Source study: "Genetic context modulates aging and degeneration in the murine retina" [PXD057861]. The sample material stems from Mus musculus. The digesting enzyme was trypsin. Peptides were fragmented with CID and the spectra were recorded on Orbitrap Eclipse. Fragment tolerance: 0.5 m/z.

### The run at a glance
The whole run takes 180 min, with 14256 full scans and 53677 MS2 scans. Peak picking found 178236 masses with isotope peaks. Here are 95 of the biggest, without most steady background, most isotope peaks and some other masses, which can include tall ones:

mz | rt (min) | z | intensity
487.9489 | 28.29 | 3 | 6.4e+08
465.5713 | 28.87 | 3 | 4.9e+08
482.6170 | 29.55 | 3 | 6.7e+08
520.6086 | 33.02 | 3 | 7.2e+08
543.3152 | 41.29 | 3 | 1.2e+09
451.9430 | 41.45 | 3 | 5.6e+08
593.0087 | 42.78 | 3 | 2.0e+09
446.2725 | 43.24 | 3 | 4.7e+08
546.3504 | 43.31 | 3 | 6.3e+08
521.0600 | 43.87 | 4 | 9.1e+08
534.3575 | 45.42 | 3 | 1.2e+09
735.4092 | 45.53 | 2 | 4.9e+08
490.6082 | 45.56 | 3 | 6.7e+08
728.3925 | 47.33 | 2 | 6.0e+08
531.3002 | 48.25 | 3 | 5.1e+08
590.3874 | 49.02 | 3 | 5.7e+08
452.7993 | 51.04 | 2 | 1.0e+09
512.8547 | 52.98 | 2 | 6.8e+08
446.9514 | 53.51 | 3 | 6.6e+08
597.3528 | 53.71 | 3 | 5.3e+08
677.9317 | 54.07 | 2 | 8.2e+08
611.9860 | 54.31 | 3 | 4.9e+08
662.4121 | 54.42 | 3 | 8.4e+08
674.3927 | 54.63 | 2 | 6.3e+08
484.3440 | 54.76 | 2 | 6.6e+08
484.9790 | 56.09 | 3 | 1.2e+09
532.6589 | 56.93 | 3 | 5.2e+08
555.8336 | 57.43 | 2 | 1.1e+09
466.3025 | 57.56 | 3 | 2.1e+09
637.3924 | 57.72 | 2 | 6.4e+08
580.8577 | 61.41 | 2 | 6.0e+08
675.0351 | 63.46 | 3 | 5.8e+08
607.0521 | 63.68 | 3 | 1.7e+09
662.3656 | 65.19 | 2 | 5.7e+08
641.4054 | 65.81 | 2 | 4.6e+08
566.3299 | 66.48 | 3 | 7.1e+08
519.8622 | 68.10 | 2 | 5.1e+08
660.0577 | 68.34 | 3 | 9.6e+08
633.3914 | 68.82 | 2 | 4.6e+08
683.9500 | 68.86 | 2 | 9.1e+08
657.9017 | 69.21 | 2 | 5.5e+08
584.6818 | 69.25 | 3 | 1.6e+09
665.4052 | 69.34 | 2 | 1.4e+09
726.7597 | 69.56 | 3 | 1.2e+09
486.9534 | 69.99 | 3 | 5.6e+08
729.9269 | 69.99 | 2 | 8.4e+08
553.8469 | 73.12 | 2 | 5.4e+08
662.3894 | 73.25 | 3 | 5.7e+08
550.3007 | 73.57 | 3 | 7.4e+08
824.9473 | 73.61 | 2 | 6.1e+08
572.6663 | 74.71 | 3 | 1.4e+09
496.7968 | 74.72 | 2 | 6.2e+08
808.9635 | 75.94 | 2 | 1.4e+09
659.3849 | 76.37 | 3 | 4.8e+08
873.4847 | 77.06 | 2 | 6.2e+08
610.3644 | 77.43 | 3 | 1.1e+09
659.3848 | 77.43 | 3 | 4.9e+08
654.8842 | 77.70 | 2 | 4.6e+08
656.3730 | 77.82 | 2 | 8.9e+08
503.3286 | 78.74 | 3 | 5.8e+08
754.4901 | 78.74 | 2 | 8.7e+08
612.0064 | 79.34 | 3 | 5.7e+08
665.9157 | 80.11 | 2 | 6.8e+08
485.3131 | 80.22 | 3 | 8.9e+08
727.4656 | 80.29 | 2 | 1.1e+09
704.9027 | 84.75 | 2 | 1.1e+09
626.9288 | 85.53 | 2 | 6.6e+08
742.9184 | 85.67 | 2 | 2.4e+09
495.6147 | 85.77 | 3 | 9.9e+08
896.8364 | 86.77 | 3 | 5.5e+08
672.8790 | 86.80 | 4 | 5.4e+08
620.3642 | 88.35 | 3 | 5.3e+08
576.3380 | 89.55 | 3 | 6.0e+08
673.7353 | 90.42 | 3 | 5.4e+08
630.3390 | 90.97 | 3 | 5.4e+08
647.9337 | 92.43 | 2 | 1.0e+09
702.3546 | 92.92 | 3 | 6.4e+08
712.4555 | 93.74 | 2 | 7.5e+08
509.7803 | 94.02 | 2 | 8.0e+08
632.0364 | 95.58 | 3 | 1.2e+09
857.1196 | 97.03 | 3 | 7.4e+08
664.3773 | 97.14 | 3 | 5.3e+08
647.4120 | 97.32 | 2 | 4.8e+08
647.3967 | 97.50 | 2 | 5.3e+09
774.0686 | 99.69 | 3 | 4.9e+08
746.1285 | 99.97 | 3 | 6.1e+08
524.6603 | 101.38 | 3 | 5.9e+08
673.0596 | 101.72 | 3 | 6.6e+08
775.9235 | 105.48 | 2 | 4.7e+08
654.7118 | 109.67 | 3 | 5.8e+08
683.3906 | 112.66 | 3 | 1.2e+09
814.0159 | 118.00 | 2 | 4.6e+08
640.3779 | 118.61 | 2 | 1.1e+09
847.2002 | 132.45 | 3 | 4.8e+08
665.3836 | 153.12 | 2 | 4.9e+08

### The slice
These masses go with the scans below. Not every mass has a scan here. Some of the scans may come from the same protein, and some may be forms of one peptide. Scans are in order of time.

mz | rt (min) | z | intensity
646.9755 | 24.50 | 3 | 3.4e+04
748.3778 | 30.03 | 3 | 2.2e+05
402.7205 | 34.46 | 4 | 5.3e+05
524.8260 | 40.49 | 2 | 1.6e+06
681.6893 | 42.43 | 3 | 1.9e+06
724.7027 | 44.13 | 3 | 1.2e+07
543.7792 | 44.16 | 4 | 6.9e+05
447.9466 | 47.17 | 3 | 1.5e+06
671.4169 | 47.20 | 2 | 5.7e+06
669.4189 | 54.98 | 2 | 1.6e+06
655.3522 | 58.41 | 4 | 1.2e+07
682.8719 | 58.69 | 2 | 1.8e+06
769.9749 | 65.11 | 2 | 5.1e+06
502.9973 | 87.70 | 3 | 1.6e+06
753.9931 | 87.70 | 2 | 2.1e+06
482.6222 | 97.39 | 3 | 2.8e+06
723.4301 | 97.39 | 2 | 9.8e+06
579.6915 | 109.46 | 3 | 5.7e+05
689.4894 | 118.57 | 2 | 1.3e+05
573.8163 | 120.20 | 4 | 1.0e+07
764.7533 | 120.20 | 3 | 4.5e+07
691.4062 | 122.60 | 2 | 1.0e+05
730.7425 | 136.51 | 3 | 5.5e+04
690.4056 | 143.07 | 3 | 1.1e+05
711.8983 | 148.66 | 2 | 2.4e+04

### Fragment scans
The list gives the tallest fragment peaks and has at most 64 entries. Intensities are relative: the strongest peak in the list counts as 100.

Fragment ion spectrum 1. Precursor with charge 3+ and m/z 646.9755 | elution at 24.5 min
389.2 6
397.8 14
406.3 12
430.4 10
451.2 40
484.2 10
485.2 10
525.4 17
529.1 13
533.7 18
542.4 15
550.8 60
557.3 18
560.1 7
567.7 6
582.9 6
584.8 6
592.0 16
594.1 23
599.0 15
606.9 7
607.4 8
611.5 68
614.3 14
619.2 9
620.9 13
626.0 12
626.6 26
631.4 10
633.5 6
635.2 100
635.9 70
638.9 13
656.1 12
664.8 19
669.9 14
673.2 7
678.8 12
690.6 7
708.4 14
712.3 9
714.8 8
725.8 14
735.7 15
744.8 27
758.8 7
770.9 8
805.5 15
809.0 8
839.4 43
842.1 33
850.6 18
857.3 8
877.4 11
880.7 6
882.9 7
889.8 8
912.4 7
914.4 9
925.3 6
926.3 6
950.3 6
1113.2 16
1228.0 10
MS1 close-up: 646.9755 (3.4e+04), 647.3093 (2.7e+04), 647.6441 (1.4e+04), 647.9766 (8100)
Ranked matches:
  THGQSQSINC[Carbamidomethyl]NTC[Carbamidomethyl]K[TMTpro] (very strong, 99%)
Protein: Vascular endothelial zinc finger 1 (Vezf1, Q9Z162)
Assigned peaks:
| m/z | ion |
|---|---|
| 451.2 | y1 |
| 611.5 | y2 |
| 712.3 | y3 |
| 550.8 | y6^2 |
| 714.8 | y9^2 |
| 839.4 | b8 |
| 557.3 | b10^2 |
| 614.3 | b11^2 |
| 664.8 | b12^2 |
| 744.8 | b13^2 |
| 842.1 | y12-H2O^2 |
| 735.7 | b13-H2O^2 |

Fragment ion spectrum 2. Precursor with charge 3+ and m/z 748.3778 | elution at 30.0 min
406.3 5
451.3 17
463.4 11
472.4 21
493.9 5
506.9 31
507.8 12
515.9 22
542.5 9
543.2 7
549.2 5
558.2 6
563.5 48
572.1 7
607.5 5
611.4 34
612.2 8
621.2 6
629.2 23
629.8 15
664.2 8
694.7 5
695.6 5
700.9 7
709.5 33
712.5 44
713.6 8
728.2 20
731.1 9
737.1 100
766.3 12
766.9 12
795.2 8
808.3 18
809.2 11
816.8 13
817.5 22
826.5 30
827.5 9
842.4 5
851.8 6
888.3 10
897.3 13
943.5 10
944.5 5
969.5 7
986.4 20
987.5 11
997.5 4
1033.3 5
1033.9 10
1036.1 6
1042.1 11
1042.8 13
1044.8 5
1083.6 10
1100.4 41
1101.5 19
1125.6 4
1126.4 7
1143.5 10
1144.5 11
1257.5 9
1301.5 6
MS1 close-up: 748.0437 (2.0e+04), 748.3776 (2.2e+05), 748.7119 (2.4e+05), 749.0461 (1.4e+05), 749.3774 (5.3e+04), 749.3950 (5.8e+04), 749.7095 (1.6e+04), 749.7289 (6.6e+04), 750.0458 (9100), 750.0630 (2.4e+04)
Compared with scan 1, the neutral mass is about 304.21 Da heavier. The peaks in common include scan 1's y1, y2 and y3. Shifted by that mass, divided by the ion's charge: scan 1's b8 to 1143.5, b10^2 to 709.5, b11^2 to 766.3, b12^2 to 816.8, b13^2 to 897.3.
Ranked matches:
  [TMTpro]-THGQSQSINC[Carbamidomethyl]NTC[Carbamidomethyl]K[TMTpro] (very strong, 99%)
Protein: Vascular endothelial zinc finger 1 (Vezf1, Q9Z162)
Assigned peaks:
| m/z | ion |
|---|---|
| 451.3 | y1 |
| 611.4 | y2 |
| 712.5 | y3 |
| 826.5 | y4 |
| 986.4 | y5 |
| 493.9 | y5^2 |
| 1100.4 | y6 |
| 406.3 | b1 |
| 543.2 | b2 |
| 728.2 | b4 |
| 943.5 | b6 |
| 472.4 | b6^2 |
| 515.9 | b7^2 |
| 1143.5 | b8 |
| 1257.5 | b9 |
| 629.2 | b9^2 |
| 709.5 | b10^2 |
| 766.3 | b11^2 |
| 816.8 | b12^2 |
| 897.3 | b13^2 |
| 969.5 | y5-NH3 |
| 1083.6 | y6-NH3 |
| 506.9 | b7-H2O^2 |
| 1125.6 | b8-H2O |
| 563.5 | b8-H2O^2 |
| 612.2 | y2 isotope |
| 713.6 | y3 isotope |
| 827.5 | y4 isotope |
| 944.5 | b6 isotope |
| 987.5 | y5 isotope |
| 1101.5 | y6 isotope |

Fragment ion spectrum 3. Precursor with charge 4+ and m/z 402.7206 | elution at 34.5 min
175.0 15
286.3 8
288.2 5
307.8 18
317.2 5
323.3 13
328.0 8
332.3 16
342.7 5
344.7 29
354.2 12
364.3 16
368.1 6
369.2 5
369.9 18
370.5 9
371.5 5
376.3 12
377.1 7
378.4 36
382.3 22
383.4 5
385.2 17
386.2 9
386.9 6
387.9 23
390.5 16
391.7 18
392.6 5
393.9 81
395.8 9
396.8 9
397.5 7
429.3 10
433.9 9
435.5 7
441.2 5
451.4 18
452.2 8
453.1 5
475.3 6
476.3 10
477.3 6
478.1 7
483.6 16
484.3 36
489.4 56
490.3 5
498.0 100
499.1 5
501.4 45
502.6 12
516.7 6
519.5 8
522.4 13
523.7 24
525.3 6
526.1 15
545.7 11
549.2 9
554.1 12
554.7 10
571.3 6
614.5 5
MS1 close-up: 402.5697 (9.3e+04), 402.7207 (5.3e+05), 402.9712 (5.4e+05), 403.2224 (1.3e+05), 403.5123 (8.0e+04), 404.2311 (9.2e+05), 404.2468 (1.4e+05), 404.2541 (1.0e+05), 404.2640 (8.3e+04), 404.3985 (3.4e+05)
Ranked matches:
  [TMTpro]-GNHEDHLVNLR (strong, 90%)
Protein: Serine/threonine-protein phosphatase with EF-hands 2 (Ppef2, O35385)
Assigned peaks:
| m/z | ion |
|---|---|
| 175.0 | y1 |
| 288.2 | y2 |
| 501.4 | y4 |
| 614.5 | y5 |
| 376.3 | y6^2 |
| 433.9 | y7^2 |
| 378.4 | y9^3 |
| 476.3 | b2 |
| 429.3 | b5^2 |
| 498.0 | b6^2 |
| 484.3 | y4-NH3 |
| 502.6 | y4 isotope |

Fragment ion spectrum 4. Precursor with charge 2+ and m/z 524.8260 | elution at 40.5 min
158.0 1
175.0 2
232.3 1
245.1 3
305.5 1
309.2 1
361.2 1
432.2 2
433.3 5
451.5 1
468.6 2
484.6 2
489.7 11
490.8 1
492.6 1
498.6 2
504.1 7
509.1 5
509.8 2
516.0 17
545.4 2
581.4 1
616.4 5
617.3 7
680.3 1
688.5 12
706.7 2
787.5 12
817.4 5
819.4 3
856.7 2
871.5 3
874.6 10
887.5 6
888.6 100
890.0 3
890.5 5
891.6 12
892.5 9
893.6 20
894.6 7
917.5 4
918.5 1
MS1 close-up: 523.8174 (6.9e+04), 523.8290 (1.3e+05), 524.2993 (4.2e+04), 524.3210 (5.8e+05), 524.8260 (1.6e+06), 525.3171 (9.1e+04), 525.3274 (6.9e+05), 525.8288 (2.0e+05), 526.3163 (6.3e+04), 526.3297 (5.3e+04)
Ranked matches:
  [TMTpro]-QALAVSR (very strong, 99%)
Protein: V-type proton ATPase subunit B, brain isoform (Atp6v1b2, P62814)
Assigned peaks:
| m/z | ion |
|---|---|
| 175.0 | y1 |
| 616.4 | y6 |
| 433.3 | b1 |
| 617.3 | b3 |
| 688.5 | b4 |
| 787.5 | b5 |
| 874.6 | b6 |
| 245.1 | y2-NH3 |
| 516.0 | precursor-H2O^2 |

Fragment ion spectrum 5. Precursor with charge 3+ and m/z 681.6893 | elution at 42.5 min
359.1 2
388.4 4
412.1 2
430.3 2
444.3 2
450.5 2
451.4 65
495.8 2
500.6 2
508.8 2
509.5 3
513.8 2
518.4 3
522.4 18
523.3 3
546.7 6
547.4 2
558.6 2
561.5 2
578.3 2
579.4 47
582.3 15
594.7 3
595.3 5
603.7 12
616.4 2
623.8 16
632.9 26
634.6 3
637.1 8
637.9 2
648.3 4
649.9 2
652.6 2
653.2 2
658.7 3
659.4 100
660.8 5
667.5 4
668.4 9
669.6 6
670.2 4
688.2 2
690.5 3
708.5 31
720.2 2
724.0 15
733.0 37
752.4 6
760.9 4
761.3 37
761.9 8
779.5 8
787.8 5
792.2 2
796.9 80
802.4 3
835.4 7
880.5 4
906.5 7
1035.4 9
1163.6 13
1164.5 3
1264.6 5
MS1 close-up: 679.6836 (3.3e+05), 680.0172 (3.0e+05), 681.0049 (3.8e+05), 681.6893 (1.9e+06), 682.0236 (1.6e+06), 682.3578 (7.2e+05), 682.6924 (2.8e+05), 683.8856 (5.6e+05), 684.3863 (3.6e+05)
Ranked matches:
  [TMTpro]-SGEGAEAEGATAEGAK[TMTpro] (very strong, 99%)
Protein: Myristoylated alanine-rich C-kinase substrate (Marcks, P26645)
Assigned peaks:
| m/z | ion |
|---|---|
| 451.4 | y1 |
| 522.4 | y2 |
| 579.4 | y3 |
| 708.5 | y4 |
| 779.5 | y5 |
| 880.5 | y6 |
| 578.3 | b3 |
| 835.4 | b6 |
| 906.5 | b7 |
| 1035.4 | b8 |
| 518.4 | b8^2 |
| 546.7 | b9^2 |
| 1163.6 | b10 |
| 582.3 | b10^2 |
| 1264.6 | b11 |
| 632.9 | b11^2 |
| 668.4 | b12^2 |
| 733.0 | b13^2 |
| 761.3 | b14^2 |
| 796.9 | b15^2 |
| 690.5 | y4-H2O |
| 623.8 | b11-H2O^2 |
| 659.4 | b12-H2O^2 |
| 724.0 | b13-H2O^2 |
| 752.4 | b14-H2O^2 |
| 523.3 | y2 isotope |
| 1164.5 | b10 isotope |

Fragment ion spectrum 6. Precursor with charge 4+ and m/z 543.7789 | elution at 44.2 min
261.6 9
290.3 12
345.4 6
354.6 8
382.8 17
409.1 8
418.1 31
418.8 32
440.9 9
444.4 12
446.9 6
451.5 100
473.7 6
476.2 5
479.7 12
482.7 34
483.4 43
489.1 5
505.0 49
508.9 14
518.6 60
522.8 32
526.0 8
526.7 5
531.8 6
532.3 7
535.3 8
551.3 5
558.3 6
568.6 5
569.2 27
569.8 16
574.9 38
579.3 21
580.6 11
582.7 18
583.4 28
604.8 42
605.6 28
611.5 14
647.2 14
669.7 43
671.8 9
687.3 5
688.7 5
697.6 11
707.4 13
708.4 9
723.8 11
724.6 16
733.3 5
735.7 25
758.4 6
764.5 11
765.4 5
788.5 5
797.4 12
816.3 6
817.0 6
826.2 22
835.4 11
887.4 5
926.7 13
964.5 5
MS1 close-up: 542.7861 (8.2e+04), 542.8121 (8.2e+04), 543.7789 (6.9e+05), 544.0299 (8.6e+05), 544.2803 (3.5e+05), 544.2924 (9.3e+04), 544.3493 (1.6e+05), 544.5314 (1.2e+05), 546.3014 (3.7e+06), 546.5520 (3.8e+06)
Against scan 5, the neutral mass is about 129.04 Da heavier. The peaks in common include scan 5's y1 and y3. Shifted by that mass, divided by the ion's charge: scan 5's b3 to 707.4 (b4 here), b6 to 964.5 (b7 here), b8^2 to 582.7 (b9^2 here), b9^2 to 611.5 (b10^2 here), b10^2 to 647.2 (b11^2 here).
Ranked matches:
  [TMTpro]-ESGEGAEAEGATAEGAK[TMTpro] (very strong, 99%)
Protein: Myristoylated alanine-rich C-kinase substrate (Marcks, P26645)
Assigned peaks:
| m/z | ion |
|---|---|
| 451.5 | y1 |
| 579.3 | y3 |
| 440.9 | y6^2 |
| 505.0 | y8^2 |
| 569.8 | y9^2 |
| 604.8 | y10^2 |
| 669.7 | y11^2 |
| 707.4 | b4 |
| 764.5 | b5 |
| 835.4 | b6 |
| 964.5 | b7 |
| 518.6 | b8^2 |
| 582.7 | b9^2 |
| 611.5 | b10^2 |
| 647.2 | b11^2 |
| 697.6 | b12^2 |
| 797.4 | b14^2 |
| 788.5 | b14-H2O^2 |
| 817.0 | b15-H2O^2 |
| 826.2 | b15^2 or y15^2 |
| 765.4 | b5 isotope |

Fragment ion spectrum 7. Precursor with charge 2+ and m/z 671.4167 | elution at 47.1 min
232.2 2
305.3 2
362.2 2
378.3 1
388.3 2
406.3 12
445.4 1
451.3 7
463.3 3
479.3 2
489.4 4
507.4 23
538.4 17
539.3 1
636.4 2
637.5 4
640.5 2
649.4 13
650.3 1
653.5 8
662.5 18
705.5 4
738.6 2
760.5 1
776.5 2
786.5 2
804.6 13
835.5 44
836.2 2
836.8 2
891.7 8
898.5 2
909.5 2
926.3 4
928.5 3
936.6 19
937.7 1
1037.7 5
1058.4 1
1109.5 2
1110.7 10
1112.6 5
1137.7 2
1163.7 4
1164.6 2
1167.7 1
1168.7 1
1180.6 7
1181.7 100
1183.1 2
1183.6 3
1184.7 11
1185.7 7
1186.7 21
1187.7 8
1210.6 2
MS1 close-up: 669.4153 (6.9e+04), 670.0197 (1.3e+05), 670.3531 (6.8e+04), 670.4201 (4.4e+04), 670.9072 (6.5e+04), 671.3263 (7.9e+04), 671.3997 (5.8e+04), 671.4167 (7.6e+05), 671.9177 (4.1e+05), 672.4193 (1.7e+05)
Ranked matches:
  [TMTpro]-TTPTVSK[TMTpro] (very strong, 99%)
Protein: Microtubule-associated protein 4 (Map4, P27546)
Assigned peaks:
| m/z | ion |
|---|---|
| 451.3 | y1 |
| 538.4 | y2 |
| 637.5 | y3 |
| 835.5 | y5 |
| 936.6 | y6 |
| 406.3 | b1 |
| 507.4 | b2 |
| 705.5 | b4 |
| 804.6 | b5 |
| 891.7 | b6 |
| 489.4 | b2-H2O |
| 786.5 | b5-H2O |
| 776.5 | a5 |
| 662.5 | precursor-H2O^2 |
| 539.3 | y2 isotope |
| 937.7 | y6 isotope |

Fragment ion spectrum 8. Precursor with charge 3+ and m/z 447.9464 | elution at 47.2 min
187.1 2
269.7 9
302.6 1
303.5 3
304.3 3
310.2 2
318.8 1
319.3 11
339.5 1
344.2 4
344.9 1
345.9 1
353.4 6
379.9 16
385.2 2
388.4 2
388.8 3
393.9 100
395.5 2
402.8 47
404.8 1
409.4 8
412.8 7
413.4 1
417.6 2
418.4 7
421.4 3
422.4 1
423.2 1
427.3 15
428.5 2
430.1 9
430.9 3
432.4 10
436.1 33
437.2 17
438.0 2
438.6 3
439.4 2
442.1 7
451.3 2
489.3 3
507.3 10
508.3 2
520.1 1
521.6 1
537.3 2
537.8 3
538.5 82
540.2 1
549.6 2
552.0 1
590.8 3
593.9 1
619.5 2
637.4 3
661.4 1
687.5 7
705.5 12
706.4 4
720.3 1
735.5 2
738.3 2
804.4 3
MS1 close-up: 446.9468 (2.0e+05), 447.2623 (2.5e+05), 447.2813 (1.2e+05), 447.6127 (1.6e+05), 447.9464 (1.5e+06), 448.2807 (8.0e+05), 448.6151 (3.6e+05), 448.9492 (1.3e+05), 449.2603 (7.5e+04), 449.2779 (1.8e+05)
The same neutral mass as scan 7, in a different charge state and at about the same time. Recurring here: that scan's b2, b4, b5, y2 and y3.
Ranked matches:
  [TMTpro]-TTPTVSK[TMTpro] (very strong, 98%)
Protein: Microtubule-associated protein 4 (Map4, P27546)
Assigned peaks:
| m/z | ion |
|---|---|
| 538.5 | y2 |
| 269.7 | y2^2 |
| 637.4 | y3 |
| 319.3 | y3^2 |
| 418.4 | y5^2 |
| 507.3 | b2 |
| 705.5 | b4 |
| 353.4 | b4^2 |
| 804.4 | b5 |
| 402.8 | b5^2 |
| 409.4 | y5-H2O^2 |
| 489.3 | b2-H2O |
| 687.5 | b4-H2O |
| 393.9 | b5-H2O^2 |
| 442.1 | precursor-H2O^3 |
| 508.3 | b2 isotope |
| 706.4 | b4 isotope |

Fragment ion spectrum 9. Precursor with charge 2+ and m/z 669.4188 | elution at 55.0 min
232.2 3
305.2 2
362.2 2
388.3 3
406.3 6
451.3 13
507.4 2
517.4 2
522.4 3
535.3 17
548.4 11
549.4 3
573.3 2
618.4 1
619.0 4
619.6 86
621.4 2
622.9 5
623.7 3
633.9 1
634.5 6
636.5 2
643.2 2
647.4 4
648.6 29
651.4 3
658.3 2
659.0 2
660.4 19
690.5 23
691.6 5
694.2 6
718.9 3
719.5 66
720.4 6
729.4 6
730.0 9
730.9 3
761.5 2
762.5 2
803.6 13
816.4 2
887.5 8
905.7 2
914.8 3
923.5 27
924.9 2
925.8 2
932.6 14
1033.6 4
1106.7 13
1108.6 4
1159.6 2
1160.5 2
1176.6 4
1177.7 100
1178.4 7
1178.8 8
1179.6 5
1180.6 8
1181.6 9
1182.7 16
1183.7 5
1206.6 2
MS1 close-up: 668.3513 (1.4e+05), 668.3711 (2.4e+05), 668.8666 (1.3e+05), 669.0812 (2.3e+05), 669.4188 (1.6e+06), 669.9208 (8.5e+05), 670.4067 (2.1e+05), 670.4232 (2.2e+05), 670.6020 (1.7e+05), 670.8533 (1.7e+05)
Ranked matches:
  [TMTpro]-TELAPAK[TMTpro] (very strong, 99%)
Protein: Microtubule-associated protein 4 (Map4, P27546)
Assigned peaks:
| m/z | ion |
|---|---|
| 451.3 | y1 |
| 522.4 | y2 |
| 619.6 | y3 |
| 690.5 | y4 |
| 803.6 | y5 |
| 932.6 | y6 |
| 406.3 | b1 |
| 535.3 | b2 |
| 648.6 | b3 |
| 719.5 | b4 |
| 887.5 | b6 |
| 517.4 | b2-H2O |
| 507.4 | a2 |
| 660.4 | precursor-H2O^2 |
| 691.6 | y4 isotope |
| 720.4 | b4 isotope |

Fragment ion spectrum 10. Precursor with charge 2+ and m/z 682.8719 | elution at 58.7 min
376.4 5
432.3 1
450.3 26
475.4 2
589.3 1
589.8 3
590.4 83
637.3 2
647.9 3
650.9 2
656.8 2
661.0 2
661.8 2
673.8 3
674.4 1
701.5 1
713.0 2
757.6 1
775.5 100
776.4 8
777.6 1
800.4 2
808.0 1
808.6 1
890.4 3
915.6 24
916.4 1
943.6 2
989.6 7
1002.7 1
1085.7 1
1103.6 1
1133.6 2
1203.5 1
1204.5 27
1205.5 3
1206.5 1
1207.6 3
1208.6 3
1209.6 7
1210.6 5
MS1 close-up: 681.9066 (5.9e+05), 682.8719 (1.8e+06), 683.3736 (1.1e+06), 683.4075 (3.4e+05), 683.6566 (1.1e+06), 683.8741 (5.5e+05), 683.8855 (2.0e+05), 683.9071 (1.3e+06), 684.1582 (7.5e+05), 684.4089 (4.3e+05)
Ranked matches:
  [TMTpro]-AVDPLDSTSR (very strong, 99%)
Protein: ATP synthase F(1) complex catalytic subunit beta, mitochondrial (Atp5f1b, P56480)
Assigned peaks:
| m/z | ion |
|---|---|
| 450.3 | y4 |
| 775.5 | y7 |
| 890.4 | y8 |
| 989.6 | y9 |
| 376.4 | b1 |
| 475.4 | b2 |
| 590.4 | b3 |
| 915.6 | b6 |
| 1002.7 | b7 |
| 1085.7 | b8-H2O |
| 673.8 | precursor-H2O^2 |
| 776.4 | y7 isotope |
| 916.4 | b6 isotope |

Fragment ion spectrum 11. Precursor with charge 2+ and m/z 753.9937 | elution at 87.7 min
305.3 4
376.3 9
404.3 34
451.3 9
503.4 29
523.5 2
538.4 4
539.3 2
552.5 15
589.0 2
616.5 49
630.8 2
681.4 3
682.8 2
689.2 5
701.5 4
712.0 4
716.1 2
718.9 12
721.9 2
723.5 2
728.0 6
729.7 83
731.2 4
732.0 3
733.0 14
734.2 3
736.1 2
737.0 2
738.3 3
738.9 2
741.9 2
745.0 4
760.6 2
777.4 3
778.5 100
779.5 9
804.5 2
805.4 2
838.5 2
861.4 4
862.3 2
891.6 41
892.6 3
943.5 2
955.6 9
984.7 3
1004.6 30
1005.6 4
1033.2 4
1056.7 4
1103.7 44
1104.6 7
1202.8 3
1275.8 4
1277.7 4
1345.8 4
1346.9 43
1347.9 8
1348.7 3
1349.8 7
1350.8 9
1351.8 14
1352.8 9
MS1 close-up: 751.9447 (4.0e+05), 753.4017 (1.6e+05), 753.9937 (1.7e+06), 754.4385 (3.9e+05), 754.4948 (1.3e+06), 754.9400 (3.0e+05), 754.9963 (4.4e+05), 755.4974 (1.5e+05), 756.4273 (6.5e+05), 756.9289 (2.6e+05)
Ranked matches:
  [TMTpro]-VVILPETK[TMTpro] (very strong, 99%)
Protein: Microtubule-associated protein 4 (Map4, P27546)
Assigned peaks:
| m/z | ion |
|---|---|
| 451.3 | y1 |
| 552.5 | y2 |
| 681.4 | y3 |
| 778.5 | y4 |
| 891.6 | y5 |
| 1004.6 | y6 |
| 1103.7 | y7 |
| 404.3 | b1 |
| 503.4 | b2 |
| 616.5 | b3 |
| 729.7 | b4 |
| 955.6 | b6 |
| 1056.7 | b7 |
| 760.6 | y4-H2O |
| 376.3 | a1 |
| 701.5 | a4 |
| 745.0 | precursor-H2O^2 |
| 779.5 | y4 isotope |
| 892.6 | y5 isotope |
| 1005.6 | y6 isotope |
| 1104.6 | y7 isotope |

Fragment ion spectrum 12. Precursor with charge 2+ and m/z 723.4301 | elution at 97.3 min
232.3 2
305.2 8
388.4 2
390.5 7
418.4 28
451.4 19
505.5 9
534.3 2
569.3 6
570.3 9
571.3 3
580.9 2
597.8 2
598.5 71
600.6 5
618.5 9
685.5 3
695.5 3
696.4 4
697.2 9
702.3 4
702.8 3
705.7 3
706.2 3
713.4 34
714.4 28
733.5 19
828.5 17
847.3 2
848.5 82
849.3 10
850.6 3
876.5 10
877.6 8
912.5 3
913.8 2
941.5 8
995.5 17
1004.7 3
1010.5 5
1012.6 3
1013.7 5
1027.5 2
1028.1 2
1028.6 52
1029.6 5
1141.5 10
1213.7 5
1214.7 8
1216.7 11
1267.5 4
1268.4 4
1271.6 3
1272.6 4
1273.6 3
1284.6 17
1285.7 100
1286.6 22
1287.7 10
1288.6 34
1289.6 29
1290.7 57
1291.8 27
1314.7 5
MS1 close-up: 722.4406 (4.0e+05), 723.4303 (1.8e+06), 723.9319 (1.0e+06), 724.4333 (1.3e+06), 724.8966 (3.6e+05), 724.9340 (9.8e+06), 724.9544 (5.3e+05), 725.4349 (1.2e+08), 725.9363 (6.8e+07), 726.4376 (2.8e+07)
Ranked matches:
  [TMTpro]-LSLDDFK[TMTpro] (very strong, 99%)
Protein: Thioredoxin-dependent peroxide reductase, mitochondrial (Prdx3, P20108)
Assigned peaks:
| m/z | ion |
|---|---|
| 451.4 | y1 |
| 598.5 | y2 |
| 713.4 | y3 |
| 828.5 | y4 |
| 941.5 | y5 |
| 1028.6 | y6 |
| 418.4 | b1 |
| 505.5 | b2 |
| 618.5 | b3 |
| 733.5 | b4 |
| 848.5 | b5 |
| 995.5 | b6 |
| 695.5 | y3-H2O |
| 696.4 | y3-NH3 |
| 390.5 | a1 |
| 849.3 | b5 isotope |
| 1029.6 | y6 isotope |

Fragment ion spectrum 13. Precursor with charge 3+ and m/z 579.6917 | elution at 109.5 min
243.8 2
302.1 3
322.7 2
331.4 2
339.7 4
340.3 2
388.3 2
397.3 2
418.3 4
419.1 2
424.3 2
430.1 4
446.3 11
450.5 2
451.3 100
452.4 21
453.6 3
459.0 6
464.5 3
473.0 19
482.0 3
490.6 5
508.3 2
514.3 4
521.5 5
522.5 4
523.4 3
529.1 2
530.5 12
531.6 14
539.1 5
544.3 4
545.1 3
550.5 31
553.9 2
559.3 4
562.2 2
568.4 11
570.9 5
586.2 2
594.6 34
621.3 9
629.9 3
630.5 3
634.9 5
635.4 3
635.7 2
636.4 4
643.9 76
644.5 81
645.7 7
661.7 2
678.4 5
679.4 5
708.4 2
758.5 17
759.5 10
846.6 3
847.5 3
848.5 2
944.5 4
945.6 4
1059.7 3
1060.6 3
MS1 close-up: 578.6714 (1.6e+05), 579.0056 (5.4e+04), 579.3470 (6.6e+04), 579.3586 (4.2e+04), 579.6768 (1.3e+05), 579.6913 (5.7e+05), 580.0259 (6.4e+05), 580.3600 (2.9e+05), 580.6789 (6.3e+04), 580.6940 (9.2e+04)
Ranked matches:
  [TMTpro]-IILNWDQVK[TMTpro] (very strong, 99%)
Protein: Contactin-4 (Cntn4, Q69Z26)
Assigned peaks:
| m/z | ion |
|---|---|
| 451.3 | y1 |
| 550.5 | y2 |
| 678.4 | y3 |
| 397.3 | y4^2 |
| 418.3 | b1 |
| 531.6 | b2 |
| 644.5 | b3 |
| 758.5 | b4 |
| 944.5 | b5 |
| 473.0 | b5^2 |
| 1059.7 | b6 |
| 530.5 | b6^2 |
| 594.6 | b7^2 |
| 643.9 | b8^2 |
| 452.4 | y1 isotope |
| 645.7 | b3 isotope |
| 759.5 | b4 isotope |

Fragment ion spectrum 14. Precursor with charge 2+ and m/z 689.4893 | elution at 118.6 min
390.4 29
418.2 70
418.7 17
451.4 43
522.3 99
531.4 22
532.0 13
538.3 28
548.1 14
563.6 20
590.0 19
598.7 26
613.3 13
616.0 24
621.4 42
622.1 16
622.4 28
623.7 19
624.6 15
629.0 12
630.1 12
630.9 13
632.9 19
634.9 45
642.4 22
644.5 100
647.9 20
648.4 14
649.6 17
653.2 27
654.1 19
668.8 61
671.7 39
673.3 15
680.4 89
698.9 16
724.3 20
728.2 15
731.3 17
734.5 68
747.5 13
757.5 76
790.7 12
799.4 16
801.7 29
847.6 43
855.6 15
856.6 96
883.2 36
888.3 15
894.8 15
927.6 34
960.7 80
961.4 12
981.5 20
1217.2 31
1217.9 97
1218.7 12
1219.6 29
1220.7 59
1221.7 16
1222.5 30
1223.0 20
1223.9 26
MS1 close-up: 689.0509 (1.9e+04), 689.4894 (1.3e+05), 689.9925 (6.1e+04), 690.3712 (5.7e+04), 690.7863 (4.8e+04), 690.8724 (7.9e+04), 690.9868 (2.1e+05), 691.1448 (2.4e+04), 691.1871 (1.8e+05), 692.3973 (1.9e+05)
Ranked matches:
  [TMTpro]-LLLLVAK[TMTpro] (very strong, 99%)
Protein: Centrosome-associated protein CEP250 (Cep250, Q60952)
Assigned peaks:
| m/z | ion |
|---|---|
| 451.4 | y1 |
| 522.3 | y2 |
| 621.4 | y3 |
| 734.5 | y4 |
| 847.6 | y5 |
| 960.7 | y6 |
| 418.2 | b1 |
| 531.4 | b2 |
| 644.5 | b3 |
| 757.5 | b4 |
| 856.6 | b5 |
| 927.6 | b6 |
| 680.4 | precursor-H2O^2 |

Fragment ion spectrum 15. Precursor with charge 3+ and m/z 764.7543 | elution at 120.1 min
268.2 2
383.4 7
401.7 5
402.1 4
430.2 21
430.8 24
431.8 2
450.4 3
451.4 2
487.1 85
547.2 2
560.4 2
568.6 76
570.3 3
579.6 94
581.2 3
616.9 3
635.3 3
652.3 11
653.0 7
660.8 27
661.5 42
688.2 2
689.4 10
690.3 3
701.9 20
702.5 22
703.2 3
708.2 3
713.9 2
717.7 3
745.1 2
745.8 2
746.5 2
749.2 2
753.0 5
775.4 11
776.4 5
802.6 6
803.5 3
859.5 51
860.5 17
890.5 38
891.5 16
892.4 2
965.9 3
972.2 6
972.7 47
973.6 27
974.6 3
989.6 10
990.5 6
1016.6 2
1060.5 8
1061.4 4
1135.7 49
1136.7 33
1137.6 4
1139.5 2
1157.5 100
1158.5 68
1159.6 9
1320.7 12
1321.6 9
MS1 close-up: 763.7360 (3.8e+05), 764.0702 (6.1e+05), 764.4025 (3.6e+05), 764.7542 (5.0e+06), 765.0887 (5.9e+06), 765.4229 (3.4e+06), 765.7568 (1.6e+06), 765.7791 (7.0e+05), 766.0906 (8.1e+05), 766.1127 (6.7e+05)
Relative to scan 10, this peptide measures about 927.51 Da heavier. The peaks in common include scan 10's y4, y7, y8 and y9.
Ranked matches:
  [TMTpro]-AIAELGIYPAVDPLDSTSR (very strong, 99%)
Protein: ATP synthase F(1) complex catalytic subunit beta, mitochondrial (Atp5f1b, P56480)
Assigned peaks:
| m/z | ion |
|---|---|
| 450.4 | y4 |
| 775.4 | y7 |
| 890.5 | y8 |
| 989.6 | y9 |
| 1060.5 | y10 |
| 1157.5 | y11 |
| 579.6 | y11^2 |
| 1320.7 | y12 |
| 660.8 | y12^2 |
| 560.4 | b3 |
| 689.4 | b4 |
| 859.5 | b6 |
| 972.7 | b7 |
| 1135.7 | b8 |
| 568.6 | b8^2 |
| 616.9 | b9^2 |
| 701.9 | b11^2 |
| 547.2 | y5-H2O |
| 570.3 | y11-H2O^2 |
| 690.3 | b4 isotope |
| 776.4 | y7 isotope |
| 860.5 | b6 isotope |
| 891.5 | y8 isotope |
| 973.6 | b7 isotope |
| 990.5 | y9 isotope |
| 1061.4 | y10 isotope |
| 1136.7 | b8 isotope |
| 1158.5 | y11 isotope |
| 1321.6 | y12 isotope |

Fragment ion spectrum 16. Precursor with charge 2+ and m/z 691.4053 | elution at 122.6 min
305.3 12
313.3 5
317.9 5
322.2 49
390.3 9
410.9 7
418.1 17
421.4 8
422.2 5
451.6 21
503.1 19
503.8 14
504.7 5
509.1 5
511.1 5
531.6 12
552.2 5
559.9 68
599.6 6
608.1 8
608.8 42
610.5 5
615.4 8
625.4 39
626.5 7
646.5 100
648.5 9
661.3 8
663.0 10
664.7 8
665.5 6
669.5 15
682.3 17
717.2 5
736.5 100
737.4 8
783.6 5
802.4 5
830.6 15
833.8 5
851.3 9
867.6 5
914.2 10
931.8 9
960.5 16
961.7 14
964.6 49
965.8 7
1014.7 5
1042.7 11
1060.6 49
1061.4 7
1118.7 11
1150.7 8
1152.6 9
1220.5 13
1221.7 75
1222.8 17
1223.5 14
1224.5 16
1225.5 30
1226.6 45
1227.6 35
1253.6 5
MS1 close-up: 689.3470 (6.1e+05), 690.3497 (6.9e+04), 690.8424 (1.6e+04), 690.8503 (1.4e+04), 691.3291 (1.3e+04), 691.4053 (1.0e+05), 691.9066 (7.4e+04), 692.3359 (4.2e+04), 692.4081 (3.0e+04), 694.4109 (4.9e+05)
Ranked matches:
  [TMTpro]-ILDALTEFR (very strong, 99%)
Protein: Folliculin-interacting protein 1 (Fnip1, Q68FD7)
Assigned peaks:
| m/z | ion |
|---|---|
| 322.2 | y2 |
| 736.5 | y6 |
| 964.6 | y8 |
| 531.6 | b2 |
| 646.5 | b3 |
| 830.6 | b5 |
| 931.8 | b6 |
| 1060.6 | b7 |
| 305.3 | y2-NH3 |
| 648.5 | y5-NH3 |
| 1042.7 | b7-H2O |
| 390.3 | a1 |
| 682.3 | precursor-H2O^2 |
| 737.4 | y6 isotope |
| 965.8 | y8 isotope |
| 1061.4 | b7 isotope |

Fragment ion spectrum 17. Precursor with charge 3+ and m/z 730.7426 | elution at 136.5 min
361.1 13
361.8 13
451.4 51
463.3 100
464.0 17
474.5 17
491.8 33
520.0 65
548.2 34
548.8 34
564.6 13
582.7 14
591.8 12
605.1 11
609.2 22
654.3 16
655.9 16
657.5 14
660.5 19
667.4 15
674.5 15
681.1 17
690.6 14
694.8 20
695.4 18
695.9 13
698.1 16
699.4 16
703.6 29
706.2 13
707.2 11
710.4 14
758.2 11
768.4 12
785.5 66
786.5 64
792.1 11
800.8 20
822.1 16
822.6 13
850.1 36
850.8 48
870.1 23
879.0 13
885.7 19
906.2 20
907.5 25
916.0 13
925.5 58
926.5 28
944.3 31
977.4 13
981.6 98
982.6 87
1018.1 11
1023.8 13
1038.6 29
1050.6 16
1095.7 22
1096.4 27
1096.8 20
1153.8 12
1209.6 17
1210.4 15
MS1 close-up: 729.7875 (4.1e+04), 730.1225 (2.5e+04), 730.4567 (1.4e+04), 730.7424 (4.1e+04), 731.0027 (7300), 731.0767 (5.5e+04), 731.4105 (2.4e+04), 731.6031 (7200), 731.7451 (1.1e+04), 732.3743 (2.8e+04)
Ranked matches:
  [TMTpro]-LEC[Carbamidomethyl]FALGNPVPTILWR (very strong, 99%)
Protein: Contactin-4 (Cntn4, Q69Z26)
Assigned peaks:
| m/z | ion |
|---|---|
| 361.1 | y2 |
| 785.5 | y6 |
| 981.6 | y8 |
| 491.8 | y8^2 |
| 548.2 | y9^2 |
| 822.6 | y14^2 |
| 925.5 | b5 |
| 463.3 | b5^2 |
| 1038.6 | b6 |
| 520.0 | b6^2 |
| 703.6 | b10^2 |
| 907.5 | b5-H2O |
| 850.1 | b13-H2O^2 |
| 1095.7 | b7 or y9 |
| 926.5 | b5 isotope |

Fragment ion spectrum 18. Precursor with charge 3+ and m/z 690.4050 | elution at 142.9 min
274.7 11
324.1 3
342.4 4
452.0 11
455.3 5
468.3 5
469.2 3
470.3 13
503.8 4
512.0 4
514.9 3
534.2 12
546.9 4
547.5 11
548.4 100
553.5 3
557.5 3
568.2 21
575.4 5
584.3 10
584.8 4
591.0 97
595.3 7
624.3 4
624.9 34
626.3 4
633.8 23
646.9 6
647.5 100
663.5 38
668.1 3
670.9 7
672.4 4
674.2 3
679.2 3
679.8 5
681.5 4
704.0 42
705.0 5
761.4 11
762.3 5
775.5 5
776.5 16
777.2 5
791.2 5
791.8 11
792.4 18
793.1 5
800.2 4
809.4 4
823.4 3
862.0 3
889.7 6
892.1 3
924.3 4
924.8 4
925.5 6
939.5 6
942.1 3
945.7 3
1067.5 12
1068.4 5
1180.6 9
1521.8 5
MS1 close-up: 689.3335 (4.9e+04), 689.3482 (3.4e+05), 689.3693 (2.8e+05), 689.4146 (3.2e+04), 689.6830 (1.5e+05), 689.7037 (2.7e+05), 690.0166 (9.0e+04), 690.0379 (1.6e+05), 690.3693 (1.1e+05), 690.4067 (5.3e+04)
Ranked matches:
  [TMTpro]-VEQMFQILLDPK[TMTpro] (very strong, 99%)
Protein: Protein unc-45 homolog A (Unc45a, Q99KD5)
Assigned peaks:
| m/z | ion |
|---|---|
| 548.4 | y2 |
| 274.7 | y2^2 |
| 663.5 | y3 |
| 776.5 | y4 |
| 889.7 | y5 |
| 792.4 | b4 |
| 939.5 | b5 |
| 470.3 | b5^2 |
| 1067.5 | b6 |
| 534.2 | b6^2 |
| 1180.6 | b7 |
| 591.0 | b7^2 |
| 647.5 | b8^2 |
| 704.0 | b9^2 |
| 1521.8 | b10 |
| 761.4 | b10^2 |
| 1068.4 | b6 isotope |

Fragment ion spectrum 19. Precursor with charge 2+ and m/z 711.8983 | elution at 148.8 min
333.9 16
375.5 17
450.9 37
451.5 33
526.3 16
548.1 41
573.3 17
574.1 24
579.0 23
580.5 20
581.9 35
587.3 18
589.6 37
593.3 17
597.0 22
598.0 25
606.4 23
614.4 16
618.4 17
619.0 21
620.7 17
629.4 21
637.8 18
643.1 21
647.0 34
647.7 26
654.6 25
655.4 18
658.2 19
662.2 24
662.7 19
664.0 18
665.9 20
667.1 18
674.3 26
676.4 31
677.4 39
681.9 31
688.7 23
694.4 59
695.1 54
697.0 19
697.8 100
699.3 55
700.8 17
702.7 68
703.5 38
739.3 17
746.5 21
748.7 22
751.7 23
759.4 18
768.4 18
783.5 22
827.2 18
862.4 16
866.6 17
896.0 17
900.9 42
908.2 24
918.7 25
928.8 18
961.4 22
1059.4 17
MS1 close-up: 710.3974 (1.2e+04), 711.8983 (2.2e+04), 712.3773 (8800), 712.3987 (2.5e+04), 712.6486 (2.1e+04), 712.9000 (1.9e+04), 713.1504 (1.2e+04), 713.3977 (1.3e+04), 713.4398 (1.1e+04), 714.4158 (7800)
Ranked matches:
  [TMTpro]-AGELTVTANSR (very weak, 35%)
Protein: Protein unc-45 homolog A (Unc45a, Q99KD5), if the peptide is right
Assigned peaks:
| m/z | ion |
|---|---|
| 548.1 | y5 |
| 647.0 | y6 |
| 702.7 | precursor-H2O^2 |

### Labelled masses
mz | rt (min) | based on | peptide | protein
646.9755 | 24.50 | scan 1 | THGQSQSINC[Carbamidomethyl]NTC[Carbamidomethyl]K[TMTpro] | Vezf1
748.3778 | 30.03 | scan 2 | [TMTpro]-THGQSQSINC[Carbamidomethyl]NTC[Carbamidomethyl]K[TMTpro] | Vezf1
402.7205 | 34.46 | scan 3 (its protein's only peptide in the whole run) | [TMTpro]-GNHEDHLVNLR | Ppef2 (rests on one peptide)
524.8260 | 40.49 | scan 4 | [TMTpro]-QALAVSR | Atp6v1b2
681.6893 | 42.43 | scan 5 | [TMTpro]-SGEGAEAEGATAEGAK[TMTpro] | Marcks
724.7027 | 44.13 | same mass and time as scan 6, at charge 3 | [TMTpro]-ESGEGAEAEGATAEGAK[TMTpro] | Marcks
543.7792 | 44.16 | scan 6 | [TMTpro]-ESGEGAEAEGATAEGAK[TMTpro] | Marcks
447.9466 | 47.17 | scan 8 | [TMTpro]-TTPTVSK[TMTpro] | Map4
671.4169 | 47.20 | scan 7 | [TMTpro]-TTPTVSK[TMTpro] | Map4
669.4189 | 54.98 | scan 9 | [TMTpro]-TELAPAK[TMTpro] | Map4
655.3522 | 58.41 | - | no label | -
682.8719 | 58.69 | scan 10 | [TMTpro]-AVDPLDSTSR | Atp5f1b
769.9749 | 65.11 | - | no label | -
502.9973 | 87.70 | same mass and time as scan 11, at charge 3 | [TMTpro]-VVILPETK[TMTpro] | Map4
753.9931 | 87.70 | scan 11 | [TMTpro]-VVILPETK[TMTpro] | Map4
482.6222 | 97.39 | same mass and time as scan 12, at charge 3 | [TMTpro]-LSLDDFK[TMTpro] | Prdx3
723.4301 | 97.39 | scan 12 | [TMTpro]-LSLDDFK[TMTpro] | Prdx3
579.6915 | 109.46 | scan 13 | [TMTpro]-IILNWDQVK[TMTpro] | Cntn4
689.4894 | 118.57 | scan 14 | [TMTpro]-LLLLVAK[TMTpro] | Cep250
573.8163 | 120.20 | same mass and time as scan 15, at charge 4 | [TMTpro]-AIAELGIYPAVDPLDSTSR | Atp5f1b
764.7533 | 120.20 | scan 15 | [TMTpro]-AIAELGIYPAVDPLDSTSR | Atp5f1b
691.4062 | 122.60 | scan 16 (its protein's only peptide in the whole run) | [TMTpro]-ILDALTEFR | Fnip1 (rests on one peptide)
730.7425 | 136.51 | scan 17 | [TMTpro]-LEC[Carbamidomethyl]FALGNPVPTILWR | Cntn4
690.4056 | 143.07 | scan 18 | [TMTpro]-VEQMFQILLDPK[TMTpro] | Unc45a
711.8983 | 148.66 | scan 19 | [TMTpro]-AGELTVTANSR (only a guess) | Unc45a, if the peptide is right

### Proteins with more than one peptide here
- Scans 5 and 6: 2 peptides of Myristoylated alanine-rich C-kinase substrate (Marcks, P26645). These scans cover residues 170-186 of its 309 residues.
- Scans 7, 8, 9 and 11: 3 peptides of Microtubule-associated protein 4 (Map4, P27546). These scans cover residues 371-377, 488-495 and 776-782 of its 1125 residues.
- Scans 10 and 15: 2 peptides of ATP synthase F(1) complex catalytic subunit beta, mitochondrial (Atp5f1b, P56480). These scans cover residues 388-406 of its 529 residues.
- Scans 13 and 17: 2 peptides of Contactin-4 (Cntn4, Q69Z26). These scans cover residues 245-260 and 917-925 of its 1026 residues.